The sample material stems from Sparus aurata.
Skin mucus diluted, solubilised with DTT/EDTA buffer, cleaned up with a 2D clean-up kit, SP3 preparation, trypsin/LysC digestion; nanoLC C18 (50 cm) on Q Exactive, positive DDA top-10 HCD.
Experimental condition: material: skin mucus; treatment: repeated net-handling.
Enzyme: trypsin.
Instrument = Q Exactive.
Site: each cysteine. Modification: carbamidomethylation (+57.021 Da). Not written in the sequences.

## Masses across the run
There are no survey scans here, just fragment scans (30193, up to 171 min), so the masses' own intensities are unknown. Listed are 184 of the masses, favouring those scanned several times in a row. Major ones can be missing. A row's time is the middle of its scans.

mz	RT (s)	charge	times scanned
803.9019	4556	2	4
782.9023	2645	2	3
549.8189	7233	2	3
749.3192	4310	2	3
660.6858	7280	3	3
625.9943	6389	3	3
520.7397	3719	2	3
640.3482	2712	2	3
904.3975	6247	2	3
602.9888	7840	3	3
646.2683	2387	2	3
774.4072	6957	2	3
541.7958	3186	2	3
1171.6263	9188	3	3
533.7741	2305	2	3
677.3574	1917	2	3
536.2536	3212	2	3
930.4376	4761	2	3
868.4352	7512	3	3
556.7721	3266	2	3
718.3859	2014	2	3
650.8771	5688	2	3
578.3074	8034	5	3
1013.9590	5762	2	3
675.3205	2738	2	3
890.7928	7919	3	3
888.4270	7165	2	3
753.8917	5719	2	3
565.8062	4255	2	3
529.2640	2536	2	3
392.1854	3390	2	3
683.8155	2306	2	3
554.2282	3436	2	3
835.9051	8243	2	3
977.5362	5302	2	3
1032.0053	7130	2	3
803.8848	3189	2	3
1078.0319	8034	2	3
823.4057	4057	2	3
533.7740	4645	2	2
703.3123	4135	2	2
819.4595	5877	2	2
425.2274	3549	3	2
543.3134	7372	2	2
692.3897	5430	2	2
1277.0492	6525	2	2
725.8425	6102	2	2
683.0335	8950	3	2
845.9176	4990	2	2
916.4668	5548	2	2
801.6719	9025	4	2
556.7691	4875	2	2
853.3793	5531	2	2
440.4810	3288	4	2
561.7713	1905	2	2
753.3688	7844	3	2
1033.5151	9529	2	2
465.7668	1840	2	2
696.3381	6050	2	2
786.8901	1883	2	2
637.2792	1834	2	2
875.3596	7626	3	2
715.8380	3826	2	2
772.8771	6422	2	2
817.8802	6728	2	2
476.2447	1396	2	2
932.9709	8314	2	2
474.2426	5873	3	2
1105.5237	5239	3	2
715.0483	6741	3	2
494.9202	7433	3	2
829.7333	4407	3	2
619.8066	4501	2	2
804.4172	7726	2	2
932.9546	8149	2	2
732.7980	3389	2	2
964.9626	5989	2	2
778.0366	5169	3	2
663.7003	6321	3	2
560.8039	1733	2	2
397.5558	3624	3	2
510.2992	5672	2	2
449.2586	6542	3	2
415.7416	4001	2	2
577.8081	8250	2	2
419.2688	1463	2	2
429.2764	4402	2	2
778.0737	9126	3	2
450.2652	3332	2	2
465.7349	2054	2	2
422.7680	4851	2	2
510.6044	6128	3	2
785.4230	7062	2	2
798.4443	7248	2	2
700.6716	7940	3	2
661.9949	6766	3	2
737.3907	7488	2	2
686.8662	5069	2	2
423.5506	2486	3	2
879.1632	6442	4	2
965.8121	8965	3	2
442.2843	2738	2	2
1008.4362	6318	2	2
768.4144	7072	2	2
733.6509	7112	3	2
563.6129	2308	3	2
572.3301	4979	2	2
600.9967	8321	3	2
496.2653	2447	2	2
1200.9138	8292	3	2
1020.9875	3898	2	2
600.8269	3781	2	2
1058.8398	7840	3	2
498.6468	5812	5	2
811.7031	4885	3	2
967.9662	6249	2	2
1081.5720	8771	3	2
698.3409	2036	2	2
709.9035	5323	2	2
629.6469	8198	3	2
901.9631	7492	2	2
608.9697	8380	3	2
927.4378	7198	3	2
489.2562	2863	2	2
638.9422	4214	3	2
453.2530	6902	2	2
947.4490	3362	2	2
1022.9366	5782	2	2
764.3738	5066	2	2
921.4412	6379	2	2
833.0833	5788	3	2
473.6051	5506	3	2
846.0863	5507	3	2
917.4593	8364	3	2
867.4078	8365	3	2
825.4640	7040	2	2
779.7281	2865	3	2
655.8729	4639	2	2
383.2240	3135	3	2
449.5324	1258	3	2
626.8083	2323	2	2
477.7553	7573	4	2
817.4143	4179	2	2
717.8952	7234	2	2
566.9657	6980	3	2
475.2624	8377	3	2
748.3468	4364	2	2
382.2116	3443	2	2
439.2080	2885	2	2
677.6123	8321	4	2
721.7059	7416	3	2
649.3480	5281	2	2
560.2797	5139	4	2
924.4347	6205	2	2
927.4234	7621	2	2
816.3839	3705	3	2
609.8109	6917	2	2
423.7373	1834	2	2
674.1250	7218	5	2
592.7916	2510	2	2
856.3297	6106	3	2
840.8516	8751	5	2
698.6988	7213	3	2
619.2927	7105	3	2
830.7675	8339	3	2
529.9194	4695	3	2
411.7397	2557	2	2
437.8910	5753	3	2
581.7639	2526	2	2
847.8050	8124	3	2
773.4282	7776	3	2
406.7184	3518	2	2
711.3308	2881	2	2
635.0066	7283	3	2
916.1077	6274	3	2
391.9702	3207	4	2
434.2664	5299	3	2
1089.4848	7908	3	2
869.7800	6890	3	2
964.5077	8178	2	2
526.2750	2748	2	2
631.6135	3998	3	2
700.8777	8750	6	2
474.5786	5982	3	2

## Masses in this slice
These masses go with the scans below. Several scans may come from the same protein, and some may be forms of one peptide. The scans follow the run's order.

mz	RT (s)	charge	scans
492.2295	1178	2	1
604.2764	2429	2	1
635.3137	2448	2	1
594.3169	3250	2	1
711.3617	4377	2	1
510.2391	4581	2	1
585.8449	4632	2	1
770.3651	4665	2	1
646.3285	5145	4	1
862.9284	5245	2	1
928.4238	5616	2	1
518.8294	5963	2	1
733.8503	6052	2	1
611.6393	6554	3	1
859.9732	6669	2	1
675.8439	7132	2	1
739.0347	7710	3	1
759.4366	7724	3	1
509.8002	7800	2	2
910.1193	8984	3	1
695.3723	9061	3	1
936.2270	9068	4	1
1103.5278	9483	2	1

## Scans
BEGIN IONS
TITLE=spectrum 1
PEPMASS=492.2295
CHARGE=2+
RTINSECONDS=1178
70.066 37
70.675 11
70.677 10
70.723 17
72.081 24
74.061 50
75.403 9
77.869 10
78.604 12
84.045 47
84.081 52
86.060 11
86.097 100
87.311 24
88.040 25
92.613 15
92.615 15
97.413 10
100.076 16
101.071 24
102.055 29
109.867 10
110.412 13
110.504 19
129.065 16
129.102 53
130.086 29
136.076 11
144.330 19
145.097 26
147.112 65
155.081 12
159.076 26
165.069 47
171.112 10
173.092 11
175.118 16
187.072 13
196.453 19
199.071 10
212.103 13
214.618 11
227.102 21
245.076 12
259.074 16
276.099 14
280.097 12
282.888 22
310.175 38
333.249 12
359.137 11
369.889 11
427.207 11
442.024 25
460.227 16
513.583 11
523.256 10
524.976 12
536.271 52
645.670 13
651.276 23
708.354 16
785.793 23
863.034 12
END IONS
Labelled peaks:
147.112 y1
310.175 y2
536.271 y4
708.354 y6
276.099 b2
129.102 y1-H2O
130.086 y1-NH3
212.103 b2-CH4SO
259.074 b2-NH3
359.137 b3-H2O
460.227 precursor-CH4SO(2+)
70.066 imm. P
74.061 imm. T
84.045 imm. E-H2O
84.081 imm. K-NH3
101.071 imm. Q
102.055 imm. E
136.076 imm. Y
Possible identities:
1) M[+15.9949]QTAPEYK [98%]
From: Rho GTPase-activating protein 35 (ARHGAP35, A0A671W3B9)

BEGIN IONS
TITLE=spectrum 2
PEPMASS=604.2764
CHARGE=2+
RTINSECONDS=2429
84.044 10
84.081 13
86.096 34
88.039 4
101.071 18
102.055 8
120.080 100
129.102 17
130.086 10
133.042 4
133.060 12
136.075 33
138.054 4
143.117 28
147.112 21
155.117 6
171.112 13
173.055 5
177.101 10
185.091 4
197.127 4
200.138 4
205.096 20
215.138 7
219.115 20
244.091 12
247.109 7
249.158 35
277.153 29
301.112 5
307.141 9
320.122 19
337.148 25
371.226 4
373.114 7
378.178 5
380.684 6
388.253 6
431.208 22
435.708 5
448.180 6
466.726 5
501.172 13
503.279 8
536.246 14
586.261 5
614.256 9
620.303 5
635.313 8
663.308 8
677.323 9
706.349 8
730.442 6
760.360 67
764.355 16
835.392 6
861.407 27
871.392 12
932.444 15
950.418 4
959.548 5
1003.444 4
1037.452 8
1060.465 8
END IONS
Labelled peaks:
147.112 y1
388.253 y3
503.279 y4
663.308 y5
760.360 y6
380.684 y6(2+)
1003.444 y8
1060.465 y9
205.096 b2
320.122 b3
448.180 b4
129.102 y1-H2O
130.086 y1-NH3
371.226 y3-NH3
871.392 y7-NH3
435.708 y7-H2O(2+)
177.101 a2
301.112 internal-GDQ
373.114 internal-PCD
501.172 internal-DQPC
614.256 internal-PCDQL
84.044 imm. Q-NH3
84.081 imm. K-NH3
86.096 imm. L/I
88.039 imm. D
101.071 imm. Q
120.080 imm. F
133.042 imm. C(cam)
Possible identities:
1) FGDQPCDQLK [99%]
From: C-type lectin domain-containing protein (LOC115589121, A0A671TQJ0)
Likely also present: YLAPSGPSGTMK/2 at m/z 604.81, with b2 277.153, y6 620.303, y7 677.323, y8 764.355, y9 861.407, y10 932.444

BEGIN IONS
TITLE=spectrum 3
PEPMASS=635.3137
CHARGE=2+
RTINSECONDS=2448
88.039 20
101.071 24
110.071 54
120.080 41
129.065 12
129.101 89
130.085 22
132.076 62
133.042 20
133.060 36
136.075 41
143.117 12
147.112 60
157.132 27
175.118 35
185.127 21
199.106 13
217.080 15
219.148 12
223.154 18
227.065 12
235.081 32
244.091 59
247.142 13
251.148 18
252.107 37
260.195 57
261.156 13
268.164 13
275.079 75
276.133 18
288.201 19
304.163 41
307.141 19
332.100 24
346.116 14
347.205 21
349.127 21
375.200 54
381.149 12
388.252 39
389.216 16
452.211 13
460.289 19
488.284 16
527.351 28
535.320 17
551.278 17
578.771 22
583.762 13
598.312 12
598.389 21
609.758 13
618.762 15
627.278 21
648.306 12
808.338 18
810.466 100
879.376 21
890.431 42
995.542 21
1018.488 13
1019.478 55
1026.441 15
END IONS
Labelled peaks:
147.112 y1
260.195 y2
527.351 y5
598.389 y6
810.466 y8
995.542 y10
275.079 b2
332.100 b3
129.101 y1-H2O
130.085 y1-NH3
268.164 internal-PAV
346.116 internal-CGQ
452.211 internal-PDAPA
551.278 internal-PDAPAV
88.039 imm. D
101.071 imm. Q
133.042 imm. C(cam)
Possible identities:
1) NCGQPDAPAVLK [99%]
From: Ganglioside GM2 activator (GM2A, A0A671UHM3)

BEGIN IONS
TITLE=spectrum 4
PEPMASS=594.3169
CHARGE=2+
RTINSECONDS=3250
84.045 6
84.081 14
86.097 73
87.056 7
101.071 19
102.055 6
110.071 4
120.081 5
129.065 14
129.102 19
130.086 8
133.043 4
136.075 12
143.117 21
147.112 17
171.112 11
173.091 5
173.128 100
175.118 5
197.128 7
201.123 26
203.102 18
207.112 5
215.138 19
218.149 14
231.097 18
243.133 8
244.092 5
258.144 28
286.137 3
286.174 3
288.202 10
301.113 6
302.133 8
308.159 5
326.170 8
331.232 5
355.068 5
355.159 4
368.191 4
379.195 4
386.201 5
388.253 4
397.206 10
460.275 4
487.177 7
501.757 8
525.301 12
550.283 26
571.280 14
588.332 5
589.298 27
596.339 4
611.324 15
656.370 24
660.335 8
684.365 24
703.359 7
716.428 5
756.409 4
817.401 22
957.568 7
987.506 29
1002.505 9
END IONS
Labelled peaks:
147.112 y1
218.149 y2
331.232 y3
460.275 y4
588.332 y5
703.359 y6
817.401 y7
987.506 y9
201.123 b2
258.144 b3
129.102 y1-H2O
130.086 y1-NH3
173.128 a2
143.117 internal-LG-CO
171.112 internal-LG
215.138 internal-EI-CO
243.133 internal-EI
244.092 internal-DQ
487.177 internal-NDQE
84.045 imm. E-H2O
84.081 imm. K-NH3
86.097 imm. L/I
87.056 imm. N
101.071 imm. Q
102.055 imm. E
Possible identities:
1) SLGLNDQEIAK [99%]
From: Leucine--tRNA ligase, cytoplasmic (LARS1, A0A671UWT6)
Likely also present: TEAAVNTILQK/2 at m/z 594.34, with b2 231.097, b3 302.133, y3 388.253, y6 716.428, y9 957.568

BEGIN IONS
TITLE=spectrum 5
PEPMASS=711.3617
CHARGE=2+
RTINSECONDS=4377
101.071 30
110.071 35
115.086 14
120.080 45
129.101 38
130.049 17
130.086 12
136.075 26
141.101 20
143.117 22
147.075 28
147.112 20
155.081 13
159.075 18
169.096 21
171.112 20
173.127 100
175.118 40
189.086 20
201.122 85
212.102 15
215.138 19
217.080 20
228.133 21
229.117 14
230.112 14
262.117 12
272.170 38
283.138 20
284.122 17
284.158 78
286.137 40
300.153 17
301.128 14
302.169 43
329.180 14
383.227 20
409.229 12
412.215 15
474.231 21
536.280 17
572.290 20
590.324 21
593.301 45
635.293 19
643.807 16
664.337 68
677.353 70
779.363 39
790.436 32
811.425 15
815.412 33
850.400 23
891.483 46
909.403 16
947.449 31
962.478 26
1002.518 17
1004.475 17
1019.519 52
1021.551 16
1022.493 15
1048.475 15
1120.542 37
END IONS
Labelled peaks:
175.118 y1
272.170 y2
409.229 y3
572.290 y4
815.412 y7
962.478 y8
1120.542 y10
189.086 b2
302.169 b3
284.158 b3-H2O
262.117 internal-GFG
110.071 imm. H
120.080 imm. F
136.075 imm. Y
Possible identities:
1) TSITGFGSVYHPR [99%]
From: Spermatogenesis-associated serine-rich protein 2-like (spats2, A0A671U430)
Likely also present: SITVQTISGTGSLR/2 at m/z 710.39, with b2 201.122, y6 590.324, y7 677.353, y8 790.436, y9 891.483

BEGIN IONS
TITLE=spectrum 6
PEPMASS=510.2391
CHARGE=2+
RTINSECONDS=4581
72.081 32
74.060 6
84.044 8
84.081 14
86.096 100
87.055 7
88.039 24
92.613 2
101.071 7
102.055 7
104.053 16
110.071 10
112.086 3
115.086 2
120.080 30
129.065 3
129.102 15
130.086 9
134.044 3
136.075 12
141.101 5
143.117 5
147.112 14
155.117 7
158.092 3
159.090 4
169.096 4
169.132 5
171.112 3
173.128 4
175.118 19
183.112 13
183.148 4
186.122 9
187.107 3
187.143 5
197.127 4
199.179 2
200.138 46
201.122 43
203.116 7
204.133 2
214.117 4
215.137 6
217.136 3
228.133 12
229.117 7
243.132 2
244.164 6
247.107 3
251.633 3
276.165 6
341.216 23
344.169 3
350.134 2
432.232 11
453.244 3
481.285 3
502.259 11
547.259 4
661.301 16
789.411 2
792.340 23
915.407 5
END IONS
Labelled peaks:
175.118 y1
432.232 y3
547.259 y4
661.301 y5
792.340 y6
228.133 b2
158.092 y1-NH3
344.169 y2-NH3
87.055 a1
200.138 a2
86.096 imm. L/I
88.039 imm. D
104.053 imm. M
112.086 imm. R-NH3
159.090 imm. W
Possible identities:
1) NLMNDAWR [99%]
From: Insulin-degrading enzyme (IDE, A0A671UB15)

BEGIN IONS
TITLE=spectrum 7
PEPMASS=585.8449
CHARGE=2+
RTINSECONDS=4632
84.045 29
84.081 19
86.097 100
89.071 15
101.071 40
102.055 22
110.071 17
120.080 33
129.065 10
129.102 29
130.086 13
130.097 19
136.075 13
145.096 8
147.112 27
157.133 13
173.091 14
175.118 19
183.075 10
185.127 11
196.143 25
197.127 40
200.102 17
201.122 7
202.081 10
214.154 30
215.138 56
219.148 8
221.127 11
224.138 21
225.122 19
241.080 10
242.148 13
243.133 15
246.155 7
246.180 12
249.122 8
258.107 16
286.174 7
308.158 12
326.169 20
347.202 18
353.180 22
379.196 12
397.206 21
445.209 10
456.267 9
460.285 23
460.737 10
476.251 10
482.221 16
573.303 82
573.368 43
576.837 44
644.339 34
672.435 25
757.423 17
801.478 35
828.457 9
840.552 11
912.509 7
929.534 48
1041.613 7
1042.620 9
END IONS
Labelled peaks:
175.118 y1
246.155 y2
347.202 y3
460.285 y4
573.368 y5
672.435 y6
801.478 y7
929.534 y8
1042.620 y9
242.148 b2
912.509 y8-NH3
456.267 y8-H2O(2+)
224.138 b2-H2O
225.122 b2-NH3
353.180 b3-NH3
482.221 b4-NH3
101.071 a1
214.154 a2
576.837 precursor-H2O(2+)
145.096 internal-TA-CO
173.091 internal-TA
197.127 internal-LT-H2O
215.138 internal-LT
258.107 internal-QE
286.174 internal-LTA
84.045 imm. E-H2O
86.097 imm. L/I
102.055 imm. E
Possible identities:
1) QLQEVLLTAR [99%]
From: Maestro heat-like repeat family member 1 (mroh1, A0A671WT89)
Likely also present: EITALAPPTMK/2 at m/z 586.32, with y1 147.112, b2 243.133, y3 379.196, y4 476.251, y5 573.303, y6 644.339, y7 757.423, y8 828.457

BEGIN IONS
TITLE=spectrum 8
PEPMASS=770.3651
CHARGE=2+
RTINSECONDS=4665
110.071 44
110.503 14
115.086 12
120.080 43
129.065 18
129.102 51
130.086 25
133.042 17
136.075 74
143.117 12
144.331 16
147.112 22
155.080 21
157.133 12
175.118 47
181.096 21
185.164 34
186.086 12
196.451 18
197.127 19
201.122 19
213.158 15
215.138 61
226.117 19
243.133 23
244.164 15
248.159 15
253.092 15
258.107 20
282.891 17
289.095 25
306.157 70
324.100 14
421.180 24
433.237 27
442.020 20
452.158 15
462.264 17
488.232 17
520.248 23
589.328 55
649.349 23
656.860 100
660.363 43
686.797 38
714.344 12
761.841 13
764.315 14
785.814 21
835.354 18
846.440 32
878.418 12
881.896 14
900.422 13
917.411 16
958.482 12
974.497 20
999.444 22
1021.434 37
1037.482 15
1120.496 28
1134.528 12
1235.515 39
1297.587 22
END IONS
Labelled peaks:
147.112 y1
248.159 y2
433.237 y4
589.328 y6
660.363 y7
846.440 y8
974.497 y9
1134.528 y10
1297.587 y11
243.133 b2
129.102 y1-H2O
130.086 y1-NH3
215.138 a2
761.841 precursor-NH3(2+)
452.158 internal-YCQ
133.042 imm. C(cam)
136.075 imm. Y
Possible identities:
1) EIYCQWAGVGQTK [99%]
From: Nuclear pore complex protein (NUP107, A0A671YE22)

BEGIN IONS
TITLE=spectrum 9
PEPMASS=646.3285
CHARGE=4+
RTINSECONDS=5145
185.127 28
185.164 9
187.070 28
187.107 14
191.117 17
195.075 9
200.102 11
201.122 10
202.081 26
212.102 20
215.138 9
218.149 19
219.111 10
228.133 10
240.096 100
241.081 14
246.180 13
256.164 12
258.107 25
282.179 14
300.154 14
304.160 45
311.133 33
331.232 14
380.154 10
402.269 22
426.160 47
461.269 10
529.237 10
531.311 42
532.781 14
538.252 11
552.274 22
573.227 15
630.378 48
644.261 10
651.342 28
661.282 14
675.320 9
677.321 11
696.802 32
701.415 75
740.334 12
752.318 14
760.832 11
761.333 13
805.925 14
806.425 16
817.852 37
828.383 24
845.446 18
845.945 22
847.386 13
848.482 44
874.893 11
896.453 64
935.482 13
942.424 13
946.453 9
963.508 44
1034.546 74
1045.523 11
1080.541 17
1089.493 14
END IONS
Labelled peaks:
896.453 y8
805.925 y15(2+)
529.237 b4
740.334 b6
806.425 y15(2+) isotope
Possible identities:
1) LYHDPNMTSGSLELKPVEGNPQR [35%]
From: Nuclear pore complex protein (NUP107, A0A671YE22), if the peptide is right

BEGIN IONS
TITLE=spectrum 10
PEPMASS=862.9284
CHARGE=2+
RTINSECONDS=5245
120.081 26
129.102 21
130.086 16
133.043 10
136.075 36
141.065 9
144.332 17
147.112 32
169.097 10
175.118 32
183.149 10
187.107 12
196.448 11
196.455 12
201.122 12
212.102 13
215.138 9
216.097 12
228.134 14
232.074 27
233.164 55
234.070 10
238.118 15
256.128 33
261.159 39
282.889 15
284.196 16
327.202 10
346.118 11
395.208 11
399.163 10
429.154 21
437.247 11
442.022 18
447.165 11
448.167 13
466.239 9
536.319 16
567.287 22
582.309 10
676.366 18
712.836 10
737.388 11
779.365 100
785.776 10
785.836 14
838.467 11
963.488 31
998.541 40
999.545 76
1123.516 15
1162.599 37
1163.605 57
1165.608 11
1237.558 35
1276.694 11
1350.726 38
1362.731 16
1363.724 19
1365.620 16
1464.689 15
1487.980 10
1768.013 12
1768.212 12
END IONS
Labelled peaks:
175.118 y1
466.239 y3
567.287 y4
779.365 y6
963.488 y8
1123.516 y9
1237.558 y10
1365.620 y11
1464.689 y12
261.159 b2
233.164 a2
346.118 internal-NCA
120.081 imm. F
133.043 imm. C(cam)
136.075 imm. Y
Possible identities:
1) FIVQNCALPDTYQR [99%]
From: Maestro heat-like repeat family member 1 (mroh1, A0A671WT89)

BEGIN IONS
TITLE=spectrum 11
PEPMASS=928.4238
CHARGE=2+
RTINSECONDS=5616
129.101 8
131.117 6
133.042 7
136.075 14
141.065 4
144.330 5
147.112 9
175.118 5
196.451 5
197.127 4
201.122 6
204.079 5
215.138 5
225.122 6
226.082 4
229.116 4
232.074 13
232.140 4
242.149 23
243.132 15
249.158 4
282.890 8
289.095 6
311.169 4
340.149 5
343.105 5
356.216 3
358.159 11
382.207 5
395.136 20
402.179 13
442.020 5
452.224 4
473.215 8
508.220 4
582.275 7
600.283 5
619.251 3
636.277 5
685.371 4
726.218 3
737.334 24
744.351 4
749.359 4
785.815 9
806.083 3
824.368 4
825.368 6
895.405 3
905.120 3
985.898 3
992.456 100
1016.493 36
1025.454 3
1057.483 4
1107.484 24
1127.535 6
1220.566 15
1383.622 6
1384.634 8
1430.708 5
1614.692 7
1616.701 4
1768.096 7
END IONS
Labelled peaks:
175.118 y1
232.140 y2
452.224 y4
737.334 y7
824.368 y8
895.405 y9
992.456 y10
1107.484 y11
1220.566 y12
1383.622 y13
1614.692 y15
242.149 b2
402.179 b3
473.215 b4
636.277 b5
749.359 b6
225.122 b2-NH3
619.251 b5-NH3
201.122 internal-LD-CO
204.079 internal-CA-CO
229.116 internal-LD
232.074 internal-CA
289.095 internal-QC
395.136 internal-CAY
508.220 internal-CAYL
133.042 imm. C(cam)
136.075 imm. Y
1384.634 y13 isotope
Possible identities:
1) LQCAYLDPASPGMGYGR [99%]
From: Rho GTPase-activating protein 35 (ARHGAP35, A0A671W3B9)

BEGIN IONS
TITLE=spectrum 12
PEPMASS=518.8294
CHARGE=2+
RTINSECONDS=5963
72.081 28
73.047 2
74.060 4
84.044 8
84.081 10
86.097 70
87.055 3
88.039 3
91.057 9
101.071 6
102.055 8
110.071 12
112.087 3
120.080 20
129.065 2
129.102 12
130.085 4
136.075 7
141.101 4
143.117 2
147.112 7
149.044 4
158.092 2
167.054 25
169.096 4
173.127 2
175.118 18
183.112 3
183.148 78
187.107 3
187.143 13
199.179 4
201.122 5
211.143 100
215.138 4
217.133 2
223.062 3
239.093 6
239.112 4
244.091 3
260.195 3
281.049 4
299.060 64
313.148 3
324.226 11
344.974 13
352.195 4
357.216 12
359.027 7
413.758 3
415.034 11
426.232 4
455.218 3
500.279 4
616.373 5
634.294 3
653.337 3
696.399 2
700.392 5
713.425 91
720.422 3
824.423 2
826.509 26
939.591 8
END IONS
Labelled peaks:
175.118 y1
616.373 y5
713.425 y6
357.216 y6(2+)
826.509 y7
413.758 y7(2+)
939.591 y8
211.143 b2
324.226 b3
158.092 y1-NH3
696.399 y6-NH3
183.148 a2
313.148 internal-PSQ
426.232 internal-LPSQ
84.044 imm. Q-NH3
86.097 imm. L/I
101.071 imm. Q
112.087 imm. R-NH3
Possible identities:
1) PLLPSQLIR [98%]
From: Insulin-degrading enzyme (IDE, A0A671UB15)

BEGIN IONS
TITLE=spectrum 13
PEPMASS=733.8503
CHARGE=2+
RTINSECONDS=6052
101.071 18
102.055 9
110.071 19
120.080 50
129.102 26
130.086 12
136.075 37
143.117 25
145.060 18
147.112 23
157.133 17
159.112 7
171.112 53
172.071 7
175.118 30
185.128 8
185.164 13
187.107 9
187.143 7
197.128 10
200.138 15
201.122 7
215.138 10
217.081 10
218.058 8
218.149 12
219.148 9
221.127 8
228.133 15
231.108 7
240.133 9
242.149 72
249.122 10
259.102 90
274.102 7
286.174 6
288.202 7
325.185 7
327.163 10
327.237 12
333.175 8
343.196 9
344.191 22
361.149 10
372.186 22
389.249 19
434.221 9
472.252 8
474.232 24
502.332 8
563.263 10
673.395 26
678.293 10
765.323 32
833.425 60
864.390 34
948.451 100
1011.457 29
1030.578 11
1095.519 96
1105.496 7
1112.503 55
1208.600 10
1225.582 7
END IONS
Labelled peaks:
175.118 y1
288.202 y2
389.249 y3
502.332 y4
673.395 y6
833.425 y7
948.451 y8
1095.519 y9
1208.600 y10
145.060 b2
259.102 b3
372.186 b4
231.108 a3
344.191 a4
172.071 internal-GN
187.143 internal-LT-CO
197.128 internal-LT-H2O
200.138 internal-NL-CO
215.138 internal-LT
218.058 internal-CG
228.133 internal-NL
120.080 imm. F
Possible identities:
1) SGNLFDCGNLTIR [90%]
From: 2-oxoisovalerate dehydrogenase subunit beta, mitochondrial (BCKDHB, A0A671WER6)
Likely also present: GLAITFVSDETDAK/2 at m/z 733.87, with y1 147.112, b2 171.112, y2 218.149, b3 242.149, y3 333.175, y4 434.221, y5 563.263, y6 678.293, y7 765.323, y8 864.390, y9 1011.457, y10 1112.503, y11 1225.582

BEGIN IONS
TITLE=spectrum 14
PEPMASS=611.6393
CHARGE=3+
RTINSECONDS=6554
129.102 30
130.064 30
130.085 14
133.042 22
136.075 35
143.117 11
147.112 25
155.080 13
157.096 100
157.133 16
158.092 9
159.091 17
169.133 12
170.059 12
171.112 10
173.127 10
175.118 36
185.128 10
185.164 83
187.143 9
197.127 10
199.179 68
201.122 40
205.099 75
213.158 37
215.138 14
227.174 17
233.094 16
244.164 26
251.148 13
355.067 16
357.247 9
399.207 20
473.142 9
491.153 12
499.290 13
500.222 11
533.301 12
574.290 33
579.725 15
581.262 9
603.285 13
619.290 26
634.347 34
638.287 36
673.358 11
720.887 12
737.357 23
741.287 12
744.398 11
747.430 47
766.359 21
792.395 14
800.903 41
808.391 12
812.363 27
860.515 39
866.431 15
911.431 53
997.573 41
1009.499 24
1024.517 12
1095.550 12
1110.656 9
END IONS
Labelled peaks:
175.118 y1
533.301 y5
634.347 y6
747.430 y7
860.515 y8
997.573 y9
499.290 y9(2+)
1110.656 y10
720.887 y13(2+)
800.903 y14(2+)
866.431 y15(2+)
233.094 b2
158.092 y1-NH3
792.395 y14-NH3(2+)
205.099 a2
491.153 internal-CDNT
133.042 imm. C(cam)
Possible identities:
1) TMCDNTLHLLTTTVGR [99%]
From: Maestro heat-like repeat family member 1 (mroh1, A0A671WT89)

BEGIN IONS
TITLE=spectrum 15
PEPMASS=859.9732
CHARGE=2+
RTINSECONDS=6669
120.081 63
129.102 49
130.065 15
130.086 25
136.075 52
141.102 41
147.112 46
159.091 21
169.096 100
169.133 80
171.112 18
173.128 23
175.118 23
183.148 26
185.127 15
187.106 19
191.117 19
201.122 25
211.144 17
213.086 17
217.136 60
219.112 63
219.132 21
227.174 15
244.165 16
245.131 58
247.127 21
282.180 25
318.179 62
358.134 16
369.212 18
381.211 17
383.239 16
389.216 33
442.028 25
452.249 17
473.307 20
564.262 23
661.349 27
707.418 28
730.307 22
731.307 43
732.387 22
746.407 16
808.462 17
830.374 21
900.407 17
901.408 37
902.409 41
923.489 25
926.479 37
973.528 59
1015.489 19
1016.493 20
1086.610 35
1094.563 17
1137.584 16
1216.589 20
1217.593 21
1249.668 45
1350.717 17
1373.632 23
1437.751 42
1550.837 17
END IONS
Labelled peaks:
147.112 y1
661.349 y6
732.387 y7
973.528 y10
1086.610 y11
1249.668 y12
1350.717 y13
1437.751 y14
1550.837 y15
169.096 b2
282.180 b3
369.212 b4
746.407 b7
129.102 y1-H2O
130.086 y1-NH3
452.249 b5-H2O
141.102 a2
136.075 imm. Y
Possible identities:
1) APISTYILGAAGQETVK [99%]
From: CWF19-like protein 1 (CWF19L1, A0A671YAG3)

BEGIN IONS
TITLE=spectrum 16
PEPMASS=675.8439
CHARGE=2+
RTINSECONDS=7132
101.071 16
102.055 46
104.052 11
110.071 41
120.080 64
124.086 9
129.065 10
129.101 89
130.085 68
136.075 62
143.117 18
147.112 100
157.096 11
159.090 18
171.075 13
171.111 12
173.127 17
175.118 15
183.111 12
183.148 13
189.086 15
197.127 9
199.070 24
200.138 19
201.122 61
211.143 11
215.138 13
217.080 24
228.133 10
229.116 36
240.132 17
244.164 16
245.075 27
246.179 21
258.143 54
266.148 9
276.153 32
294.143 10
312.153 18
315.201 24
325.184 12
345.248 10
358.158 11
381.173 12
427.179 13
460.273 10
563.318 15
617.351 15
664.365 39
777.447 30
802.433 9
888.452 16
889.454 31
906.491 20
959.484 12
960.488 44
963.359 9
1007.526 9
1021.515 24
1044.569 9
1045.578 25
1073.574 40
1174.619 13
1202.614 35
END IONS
Labelled peaks:
147.112 y1
246.179 y2
345.248 y3
563.318 y5
664.365 y6
777.447 y7
906.491 y8
1021.515 y9
217.080 b2
129.101 y1-H2O
130.085 y1-NH3
199.070 b2-H2O
312.153 b3-H2O
427.179 b4-H2O
102.055 a1
189.086 a2
358.158 internal-LDE
104.052 imm. M
Possible identities:
1) ESLDELTSMVVK [99%]
From: Insulin-degrading enzyme (IDE, A0A671UB15)

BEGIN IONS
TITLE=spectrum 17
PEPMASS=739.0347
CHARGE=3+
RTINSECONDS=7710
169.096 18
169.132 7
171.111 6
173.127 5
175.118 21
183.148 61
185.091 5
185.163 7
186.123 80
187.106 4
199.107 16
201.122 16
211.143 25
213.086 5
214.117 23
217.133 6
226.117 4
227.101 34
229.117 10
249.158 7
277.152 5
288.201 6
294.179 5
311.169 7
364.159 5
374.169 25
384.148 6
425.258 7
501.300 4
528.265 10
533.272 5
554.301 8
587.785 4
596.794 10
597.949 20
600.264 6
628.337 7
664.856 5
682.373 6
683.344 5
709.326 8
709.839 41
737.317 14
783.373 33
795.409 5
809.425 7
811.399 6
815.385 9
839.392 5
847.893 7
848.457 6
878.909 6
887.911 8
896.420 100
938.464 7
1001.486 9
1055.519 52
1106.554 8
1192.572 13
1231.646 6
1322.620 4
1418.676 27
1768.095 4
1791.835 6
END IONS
Labelled peaks:
175.118 y1
288.201 y2
425.258 y3
554.301 y4
683.344 y5
811.399 y6
1055.519 y8
528.265 y8(2+)
1192.572 y9
596.794 y9(2+)
1418.676 y11
709.839 y11(2+)
783.373 y12(2+)
847.893 y13(2+)
1791.835 y14
896.420 y14(2+)
1001.486 y16(2+)
214.117 b2
311.169 b3
587.785 y9-H2O(2+)
887.911 y14-NH3(2+)
186.123 a2
183.148 internal-PI-CO
199.107 internal-PE-CO
211.143 internal-PI
227.101 internal-PE
364.159 internal-PEH
374.169 internal-PEF
600.264 internal-PEFPE
737.317 internal-PEFPEH
Possible identities:
1) NVPIPEFPEHPFQEEHLR [99%]
From: Insulin-degrading enzyme (IDE, A0A671UB15)

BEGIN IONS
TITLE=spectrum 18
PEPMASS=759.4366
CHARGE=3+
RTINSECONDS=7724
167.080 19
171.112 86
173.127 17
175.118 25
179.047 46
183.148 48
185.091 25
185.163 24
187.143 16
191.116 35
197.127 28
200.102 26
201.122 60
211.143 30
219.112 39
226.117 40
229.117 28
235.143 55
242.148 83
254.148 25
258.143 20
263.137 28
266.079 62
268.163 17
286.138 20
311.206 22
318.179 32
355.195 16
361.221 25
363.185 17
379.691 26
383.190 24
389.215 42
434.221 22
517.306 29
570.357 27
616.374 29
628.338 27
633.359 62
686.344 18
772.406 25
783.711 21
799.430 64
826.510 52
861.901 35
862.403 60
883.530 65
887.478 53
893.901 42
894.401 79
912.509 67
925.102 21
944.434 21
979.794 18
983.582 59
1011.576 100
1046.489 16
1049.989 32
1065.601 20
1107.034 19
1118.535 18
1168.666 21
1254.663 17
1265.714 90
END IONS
Labelled peaks:
175.118 y1
517.306 y4
616.374 y5
826.510 y7
883.530 y8
1168.666 y11
1265.714 y12
633.359 y12(2+)
686.344 b6
799.430 b7
912.509 b8
1011.576 b9
191.116 b3-H2O(2+)
983.582 a9
254.148 internal-VPG
268.163 internal-GPI
286.138 internal-GVE
383.190 internal-PGVE
Possible identities:
1) LREGETIIVPGVEGPIVTQIR [99%]
From: Eukaryotic translation initiation factor 5B (eif5b, A0A671UB71)
Likely also present: AVAFVPISGWHGDNM[+15.9949]LEASEK/3 at m/z 758.70, with b2 171.112, b3 242.148, y3 363.185, b4 389.215, y4 434.221

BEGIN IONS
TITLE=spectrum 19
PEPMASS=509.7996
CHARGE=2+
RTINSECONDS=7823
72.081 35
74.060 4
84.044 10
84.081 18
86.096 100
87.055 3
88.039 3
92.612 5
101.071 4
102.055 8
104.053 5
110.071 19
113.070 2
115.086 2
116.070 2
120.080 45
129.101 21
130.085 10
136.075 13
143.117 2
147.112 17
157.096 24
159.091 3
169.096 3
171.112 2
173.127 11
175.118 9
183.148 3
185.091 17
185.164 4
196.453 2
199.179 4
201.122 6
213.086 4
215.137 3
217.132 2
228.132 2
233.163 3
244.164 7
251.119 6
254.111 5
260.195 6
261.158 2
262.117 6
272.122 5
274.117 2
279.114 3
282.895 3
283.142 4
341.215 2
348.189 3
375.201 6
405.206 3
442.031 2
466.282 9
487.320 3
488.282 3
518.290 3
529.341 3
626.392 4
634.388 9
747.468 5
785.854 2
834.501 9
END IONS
Labelled peaks:
147.112 y1
260.195 y2
487.320 y4
244.164 y4(2+)
634.388 y5
747.468 y6
834.501 y7
466.282 y8(2+)
185.091 b2
272.122 b3
129.101 y1-H2O
130.085 y1-NH3
254.111 b3-H2O
157.096 a2
173.127 internal-SI-CO
201.122 internal-SI
228.132 internal-NL
233.163 internal-IF-CO
261.158 internal-IF
262.117 internal-FN
341.215 internal-NLL
348.189 internal-SIF
375.201 internal-IFN
488.282 internal-IFNL
84.081 imm. K-NH3
86.096 imm. L/I
87.055 imm. N
120.080 imm. F
Possible identities:
1) SPSIFNLLK [99%]
From: Maestro heat-like repeat family member 1 (mroh1, A0A671WT89)

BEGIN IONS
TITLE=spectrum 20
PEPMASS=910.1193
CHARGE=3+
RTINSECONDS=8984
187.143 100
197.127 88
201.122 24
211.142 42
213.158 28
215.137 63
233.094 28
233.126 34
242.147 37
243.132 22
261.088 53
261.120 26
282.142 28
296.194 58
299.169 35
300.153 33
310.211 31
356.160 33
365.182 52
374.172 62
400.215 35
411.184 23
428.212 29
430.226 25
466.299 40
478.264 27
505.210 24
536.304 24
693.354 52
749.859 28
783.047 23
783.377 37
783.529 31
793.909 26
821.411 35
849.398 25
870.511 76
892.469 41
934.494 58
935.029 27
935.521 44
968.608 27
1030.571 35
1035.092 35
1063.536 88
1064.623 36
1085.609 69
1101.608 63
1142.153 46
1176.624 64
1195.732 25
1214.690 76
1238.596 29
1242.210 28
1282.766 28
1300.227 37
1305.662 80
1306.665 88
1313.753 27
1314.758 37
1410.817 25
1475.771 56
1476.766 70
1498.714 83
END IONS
Labelled peaks:
892.469 y8
1238.596 y11
1498.714 y13
749.859 y13(2+)
Possible identities:
1) AFFSELPEPLVPYSMQGELVEAFK [60%]
2) VLEGDLVM[+15.9949]NVFRDGHWGAFRHQK isolated at M+1 [10%]
From: Rho GTPase-activating protein 35 (ARHGAP35, A0A671W3B9), if the peptide is right

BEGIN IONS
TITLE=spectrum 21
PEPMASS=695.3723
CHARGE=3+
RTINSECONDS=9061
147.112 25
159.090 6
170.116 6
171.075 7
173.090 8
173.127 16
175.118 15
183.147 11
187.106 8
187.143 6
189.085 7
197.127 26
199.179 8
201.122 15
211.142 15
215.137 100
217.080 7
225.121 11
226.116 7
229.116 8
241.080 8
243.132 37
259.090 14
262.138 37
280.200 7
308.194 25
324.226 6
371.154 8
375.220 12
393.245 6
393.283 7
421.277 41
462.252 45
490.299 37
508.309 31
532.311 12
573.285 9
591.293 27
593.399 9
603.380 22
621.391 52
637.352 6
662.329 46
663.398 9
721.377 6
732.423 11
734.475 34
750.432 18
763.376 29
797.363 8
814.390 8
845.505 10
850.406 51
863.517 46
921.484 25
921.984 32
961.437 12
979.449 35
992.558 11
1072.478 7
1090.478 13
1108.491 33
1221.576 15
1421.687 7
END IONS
Labelled peaks:
147.112 y1
262.138 y2
375.220 y3
462.252 y4
591.293 y5
662.329 y6
763.376 y7
850.406 y8
979.449 y9
1108.491 y10
1221.576 y11
1421.687 y13
921.484 y17(2+)
243.132 b2
663.398 b6
750.432 b7
863.517 b8
573.285 y5-H2O
961.437 y9-H2O
1090.478 y10-H2O
225.121 b2-H2O
532.311 b5-H2O
732.423 b7-H2O
845.505 b8-H2O
215.137 a2
171.075 internal-ST-H2O
173.090 internal-TA
173.127 internal-LS-CO
183.147 internal-IP-CO
189.085 internal-ST
201.122 internal-LS
211.142 internal-IP
217.080 internal-ES
229.116 internal-LD
241.080 internal-EE-H2O
259.090 internal-EE
308.194 internal-IPP
324.226 internal-PLL
421.277 internal-IPPL
508.309 internal-PPLLS
621.391 internal-PPLLSI
921.984 y17(2+) isotope
Possible identities:
1) EIPPLLSILEESTAESLDK [99%]
From: Maestro heat-like repeat family member 1 (mroh1, A0A671WT89)

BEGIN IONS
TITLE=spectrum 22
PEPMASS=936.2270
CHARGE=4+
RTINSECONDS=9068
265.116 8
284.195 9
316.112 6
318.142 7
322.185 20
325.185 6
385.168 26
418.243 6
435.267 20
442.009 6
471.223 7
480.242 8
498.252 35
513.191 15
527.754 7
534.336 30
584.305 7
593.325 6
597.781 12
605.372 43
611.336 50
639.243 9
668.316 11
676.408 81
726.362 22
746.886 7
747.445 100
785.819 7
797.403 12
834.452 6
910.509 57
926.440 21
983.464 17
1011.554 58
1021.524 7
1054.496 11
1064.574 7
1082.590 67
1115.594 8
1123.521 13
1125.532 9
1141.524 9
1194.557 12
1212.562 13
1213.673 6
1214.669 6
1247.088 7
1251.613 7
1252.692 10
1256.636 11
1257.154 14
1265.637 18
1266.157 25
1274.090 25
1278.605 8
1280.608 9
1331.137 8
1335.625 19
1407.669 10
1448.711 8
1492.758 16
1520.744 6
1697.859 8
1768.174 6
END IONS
Labelled peaks:
322.185 y2
435.267 y3
534.336 y4
605.372 y5
676.408 y6
747.445 y7
910.509 y8
1011.554 y9
1082.590 y10
1252.692 y12
385.168 b4
498.252 b5
611.336 b6
726.362 b7
797.403 b8
926.440 b9
983.464 b10
1054.496 b11
1141.524 b12
1212.562 b13
1274.090 b25(2+)
418.243 y3-NH3
1064.574 y10-H2O
1256.636 y23-H2O(2+)
480.242 b5-H2O
593.325 b6-H2O
1123.521 b12-H2O
1194.557 b13-H2O
1407.669 b28-H2O(2+)
265.116 internal-TY
284.195 internal-AVL
316.112 internal-DAE
471.223 internal-PLME
584.305 internal-PLMEL
Possible identities:
1) PSAELIDAEGASAPLMELLHSNNEGIATYAAAVLFR [90%]

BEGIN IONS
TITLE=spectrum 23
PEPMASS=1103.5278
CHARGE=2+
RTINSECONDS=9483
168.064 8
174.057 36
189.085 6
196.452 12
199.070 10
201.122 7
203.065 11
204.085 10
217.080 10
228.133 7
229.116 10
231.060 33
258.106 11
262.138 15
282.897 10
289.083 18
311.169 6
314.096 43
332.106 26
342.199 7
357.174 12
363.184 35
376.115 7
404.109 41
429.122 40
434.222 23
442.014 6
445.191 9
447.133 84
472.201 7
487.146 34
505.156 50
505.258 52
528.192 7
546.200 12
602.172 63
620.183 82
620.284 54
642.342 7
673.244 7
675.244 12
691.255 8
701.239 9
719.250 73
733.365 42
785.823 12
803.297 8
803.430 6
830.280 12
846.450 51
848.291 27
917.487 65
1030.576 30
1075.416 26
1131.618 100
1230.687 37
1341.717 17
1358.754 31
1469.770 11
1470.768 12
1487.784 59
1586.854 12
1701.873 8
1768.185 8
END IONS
Labelled peaks:
262.138 y2
363.184 y3
434.222 y4
505.258 y5
620.284 y6
733.365 y7
846.450 y8
917.487 y9
1030.576 y10
1131.618 y11
1230.687 y12
1358.754 y13
1487.784 y14
1586.854 y15
1701.873 y16
174.057 b1
289.083 b2
404.109 b3
505.156 b4
620.183 b5
719.250 b6
848.291 b7
1075.416 b9
1341.717 y13-NH3
1469.770 y14-H2O
1470.768 y14-NH3
487.146 b4-H2O
602.172 b5-H2O
701.239 b6-H2O
830.280 b7-H2O
376.115 a3
691.255 a6
189.085 internal-DT-CO
199.070 internal-DT-H2O
201.122 internal-VT
203.065 internal-DD-CO
217.080 internal-DT
228.133 internal-QV
229.116 internal-VE
231.060 internal-DD
258.106 internal-EQ
314.096 internal-DDT-H2O
332.106 internal-DDT
342.199 internal-LLD
357.174 internal-VEQ
445.191 internal-TDVE
447.133 internal-DDTD
472.201 internal-DVEQ
Possible identities:
1) [+42.0106]-MDDTDVEQVTLALLDAATDK [99%]
From: Maestro heat-like repeat family member 1 (mroh1, A0A671WT89)

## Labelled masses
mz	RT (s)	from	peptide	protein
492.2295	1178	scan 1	M[+15.9949]QTAPEYK	ARHGAP35
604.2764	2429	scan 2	FGDQPCDQLK	C-type lectin domain-containing protein (A0A671TQJ0)
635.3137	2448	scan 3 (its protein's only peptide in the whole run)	NCGQPDAPAVLK	GM2A (rests on one peptide)
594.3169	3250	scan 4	SLGLNDQEIAK	LARS1
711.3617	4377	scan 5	TSITGFGSVYHPR	spats2
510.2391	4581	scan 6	NLMNDAWR	IDE
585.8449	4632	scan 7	QLQEVLLTAR	mroh1
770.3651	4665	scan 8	EIYCQWAGVGQTK	NUP107
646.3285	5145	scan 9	LYHDPNMTSGSLELKPVEGNPQR (only a guess)	NUP107, if the peptide is right
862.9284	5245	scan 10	FIVQNCALPDTYQR	mroh1
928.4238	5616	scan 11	LQCAYLDPASPGMGYGR	ARHGAP35
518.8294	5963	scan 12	PLLPSQLIR	IDE
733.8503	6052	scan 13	SGNLFDCGNLTIR	BCKDHB
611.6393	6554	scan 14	TMCDNTLHLLTTTVGR	mroh1
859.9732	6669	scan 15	APISTYILGAAGQETVK	CWF19L1
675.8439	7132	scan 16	ESLDELTSMVVK	IDE
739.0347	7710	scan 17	NVPIPEFPEHPFQEEHLR	IDE
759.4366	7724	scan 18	LREGETIIVPGVEGPIVTQIR	eif5b
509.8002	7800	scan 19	SPSIFNLLK	mroh1
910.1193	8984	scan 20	AFFSELPEPLVPYSMQGELVEAFK (uncertain)	ARHGAP35, if the peptide is right
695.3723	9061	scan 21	EIPPLLSILEESTAESLDK	mroh1
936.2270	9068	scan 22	PSAELIDAEGASAPLMELLHSNNEGIATYAAAVLFR	-
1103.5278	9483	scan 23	[+42.0106]-MDDTDVEQVTLALLDAATDK	mroh1

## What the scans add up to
- Scans 1 and 11: 2 peptides of Rho GTPase-activating protein 35 (ARHGAP35, A0A671W3B9). These scans cover residues 299-306 and 735-751 of its 1566 residues. Scan 20 may belong here too.
- Scans 6, 12, 16 and 17: 4 peptides of Insulin-degrading enzyme (IDE, A0A671UB15). These scans cover residues 190-197, 259-270, 279-296 and 755-763 of its 1017 residues.
- Scans 7, 10, 14, 19, 21 and 23: 6 peptides of Maestro heat-like repeat family member 1 (mroh1, A0A671WT89). These scans cover residues 1-20, 434-447, 464-479, 582-600, 668-677 and 718-726 of its 1636 residues.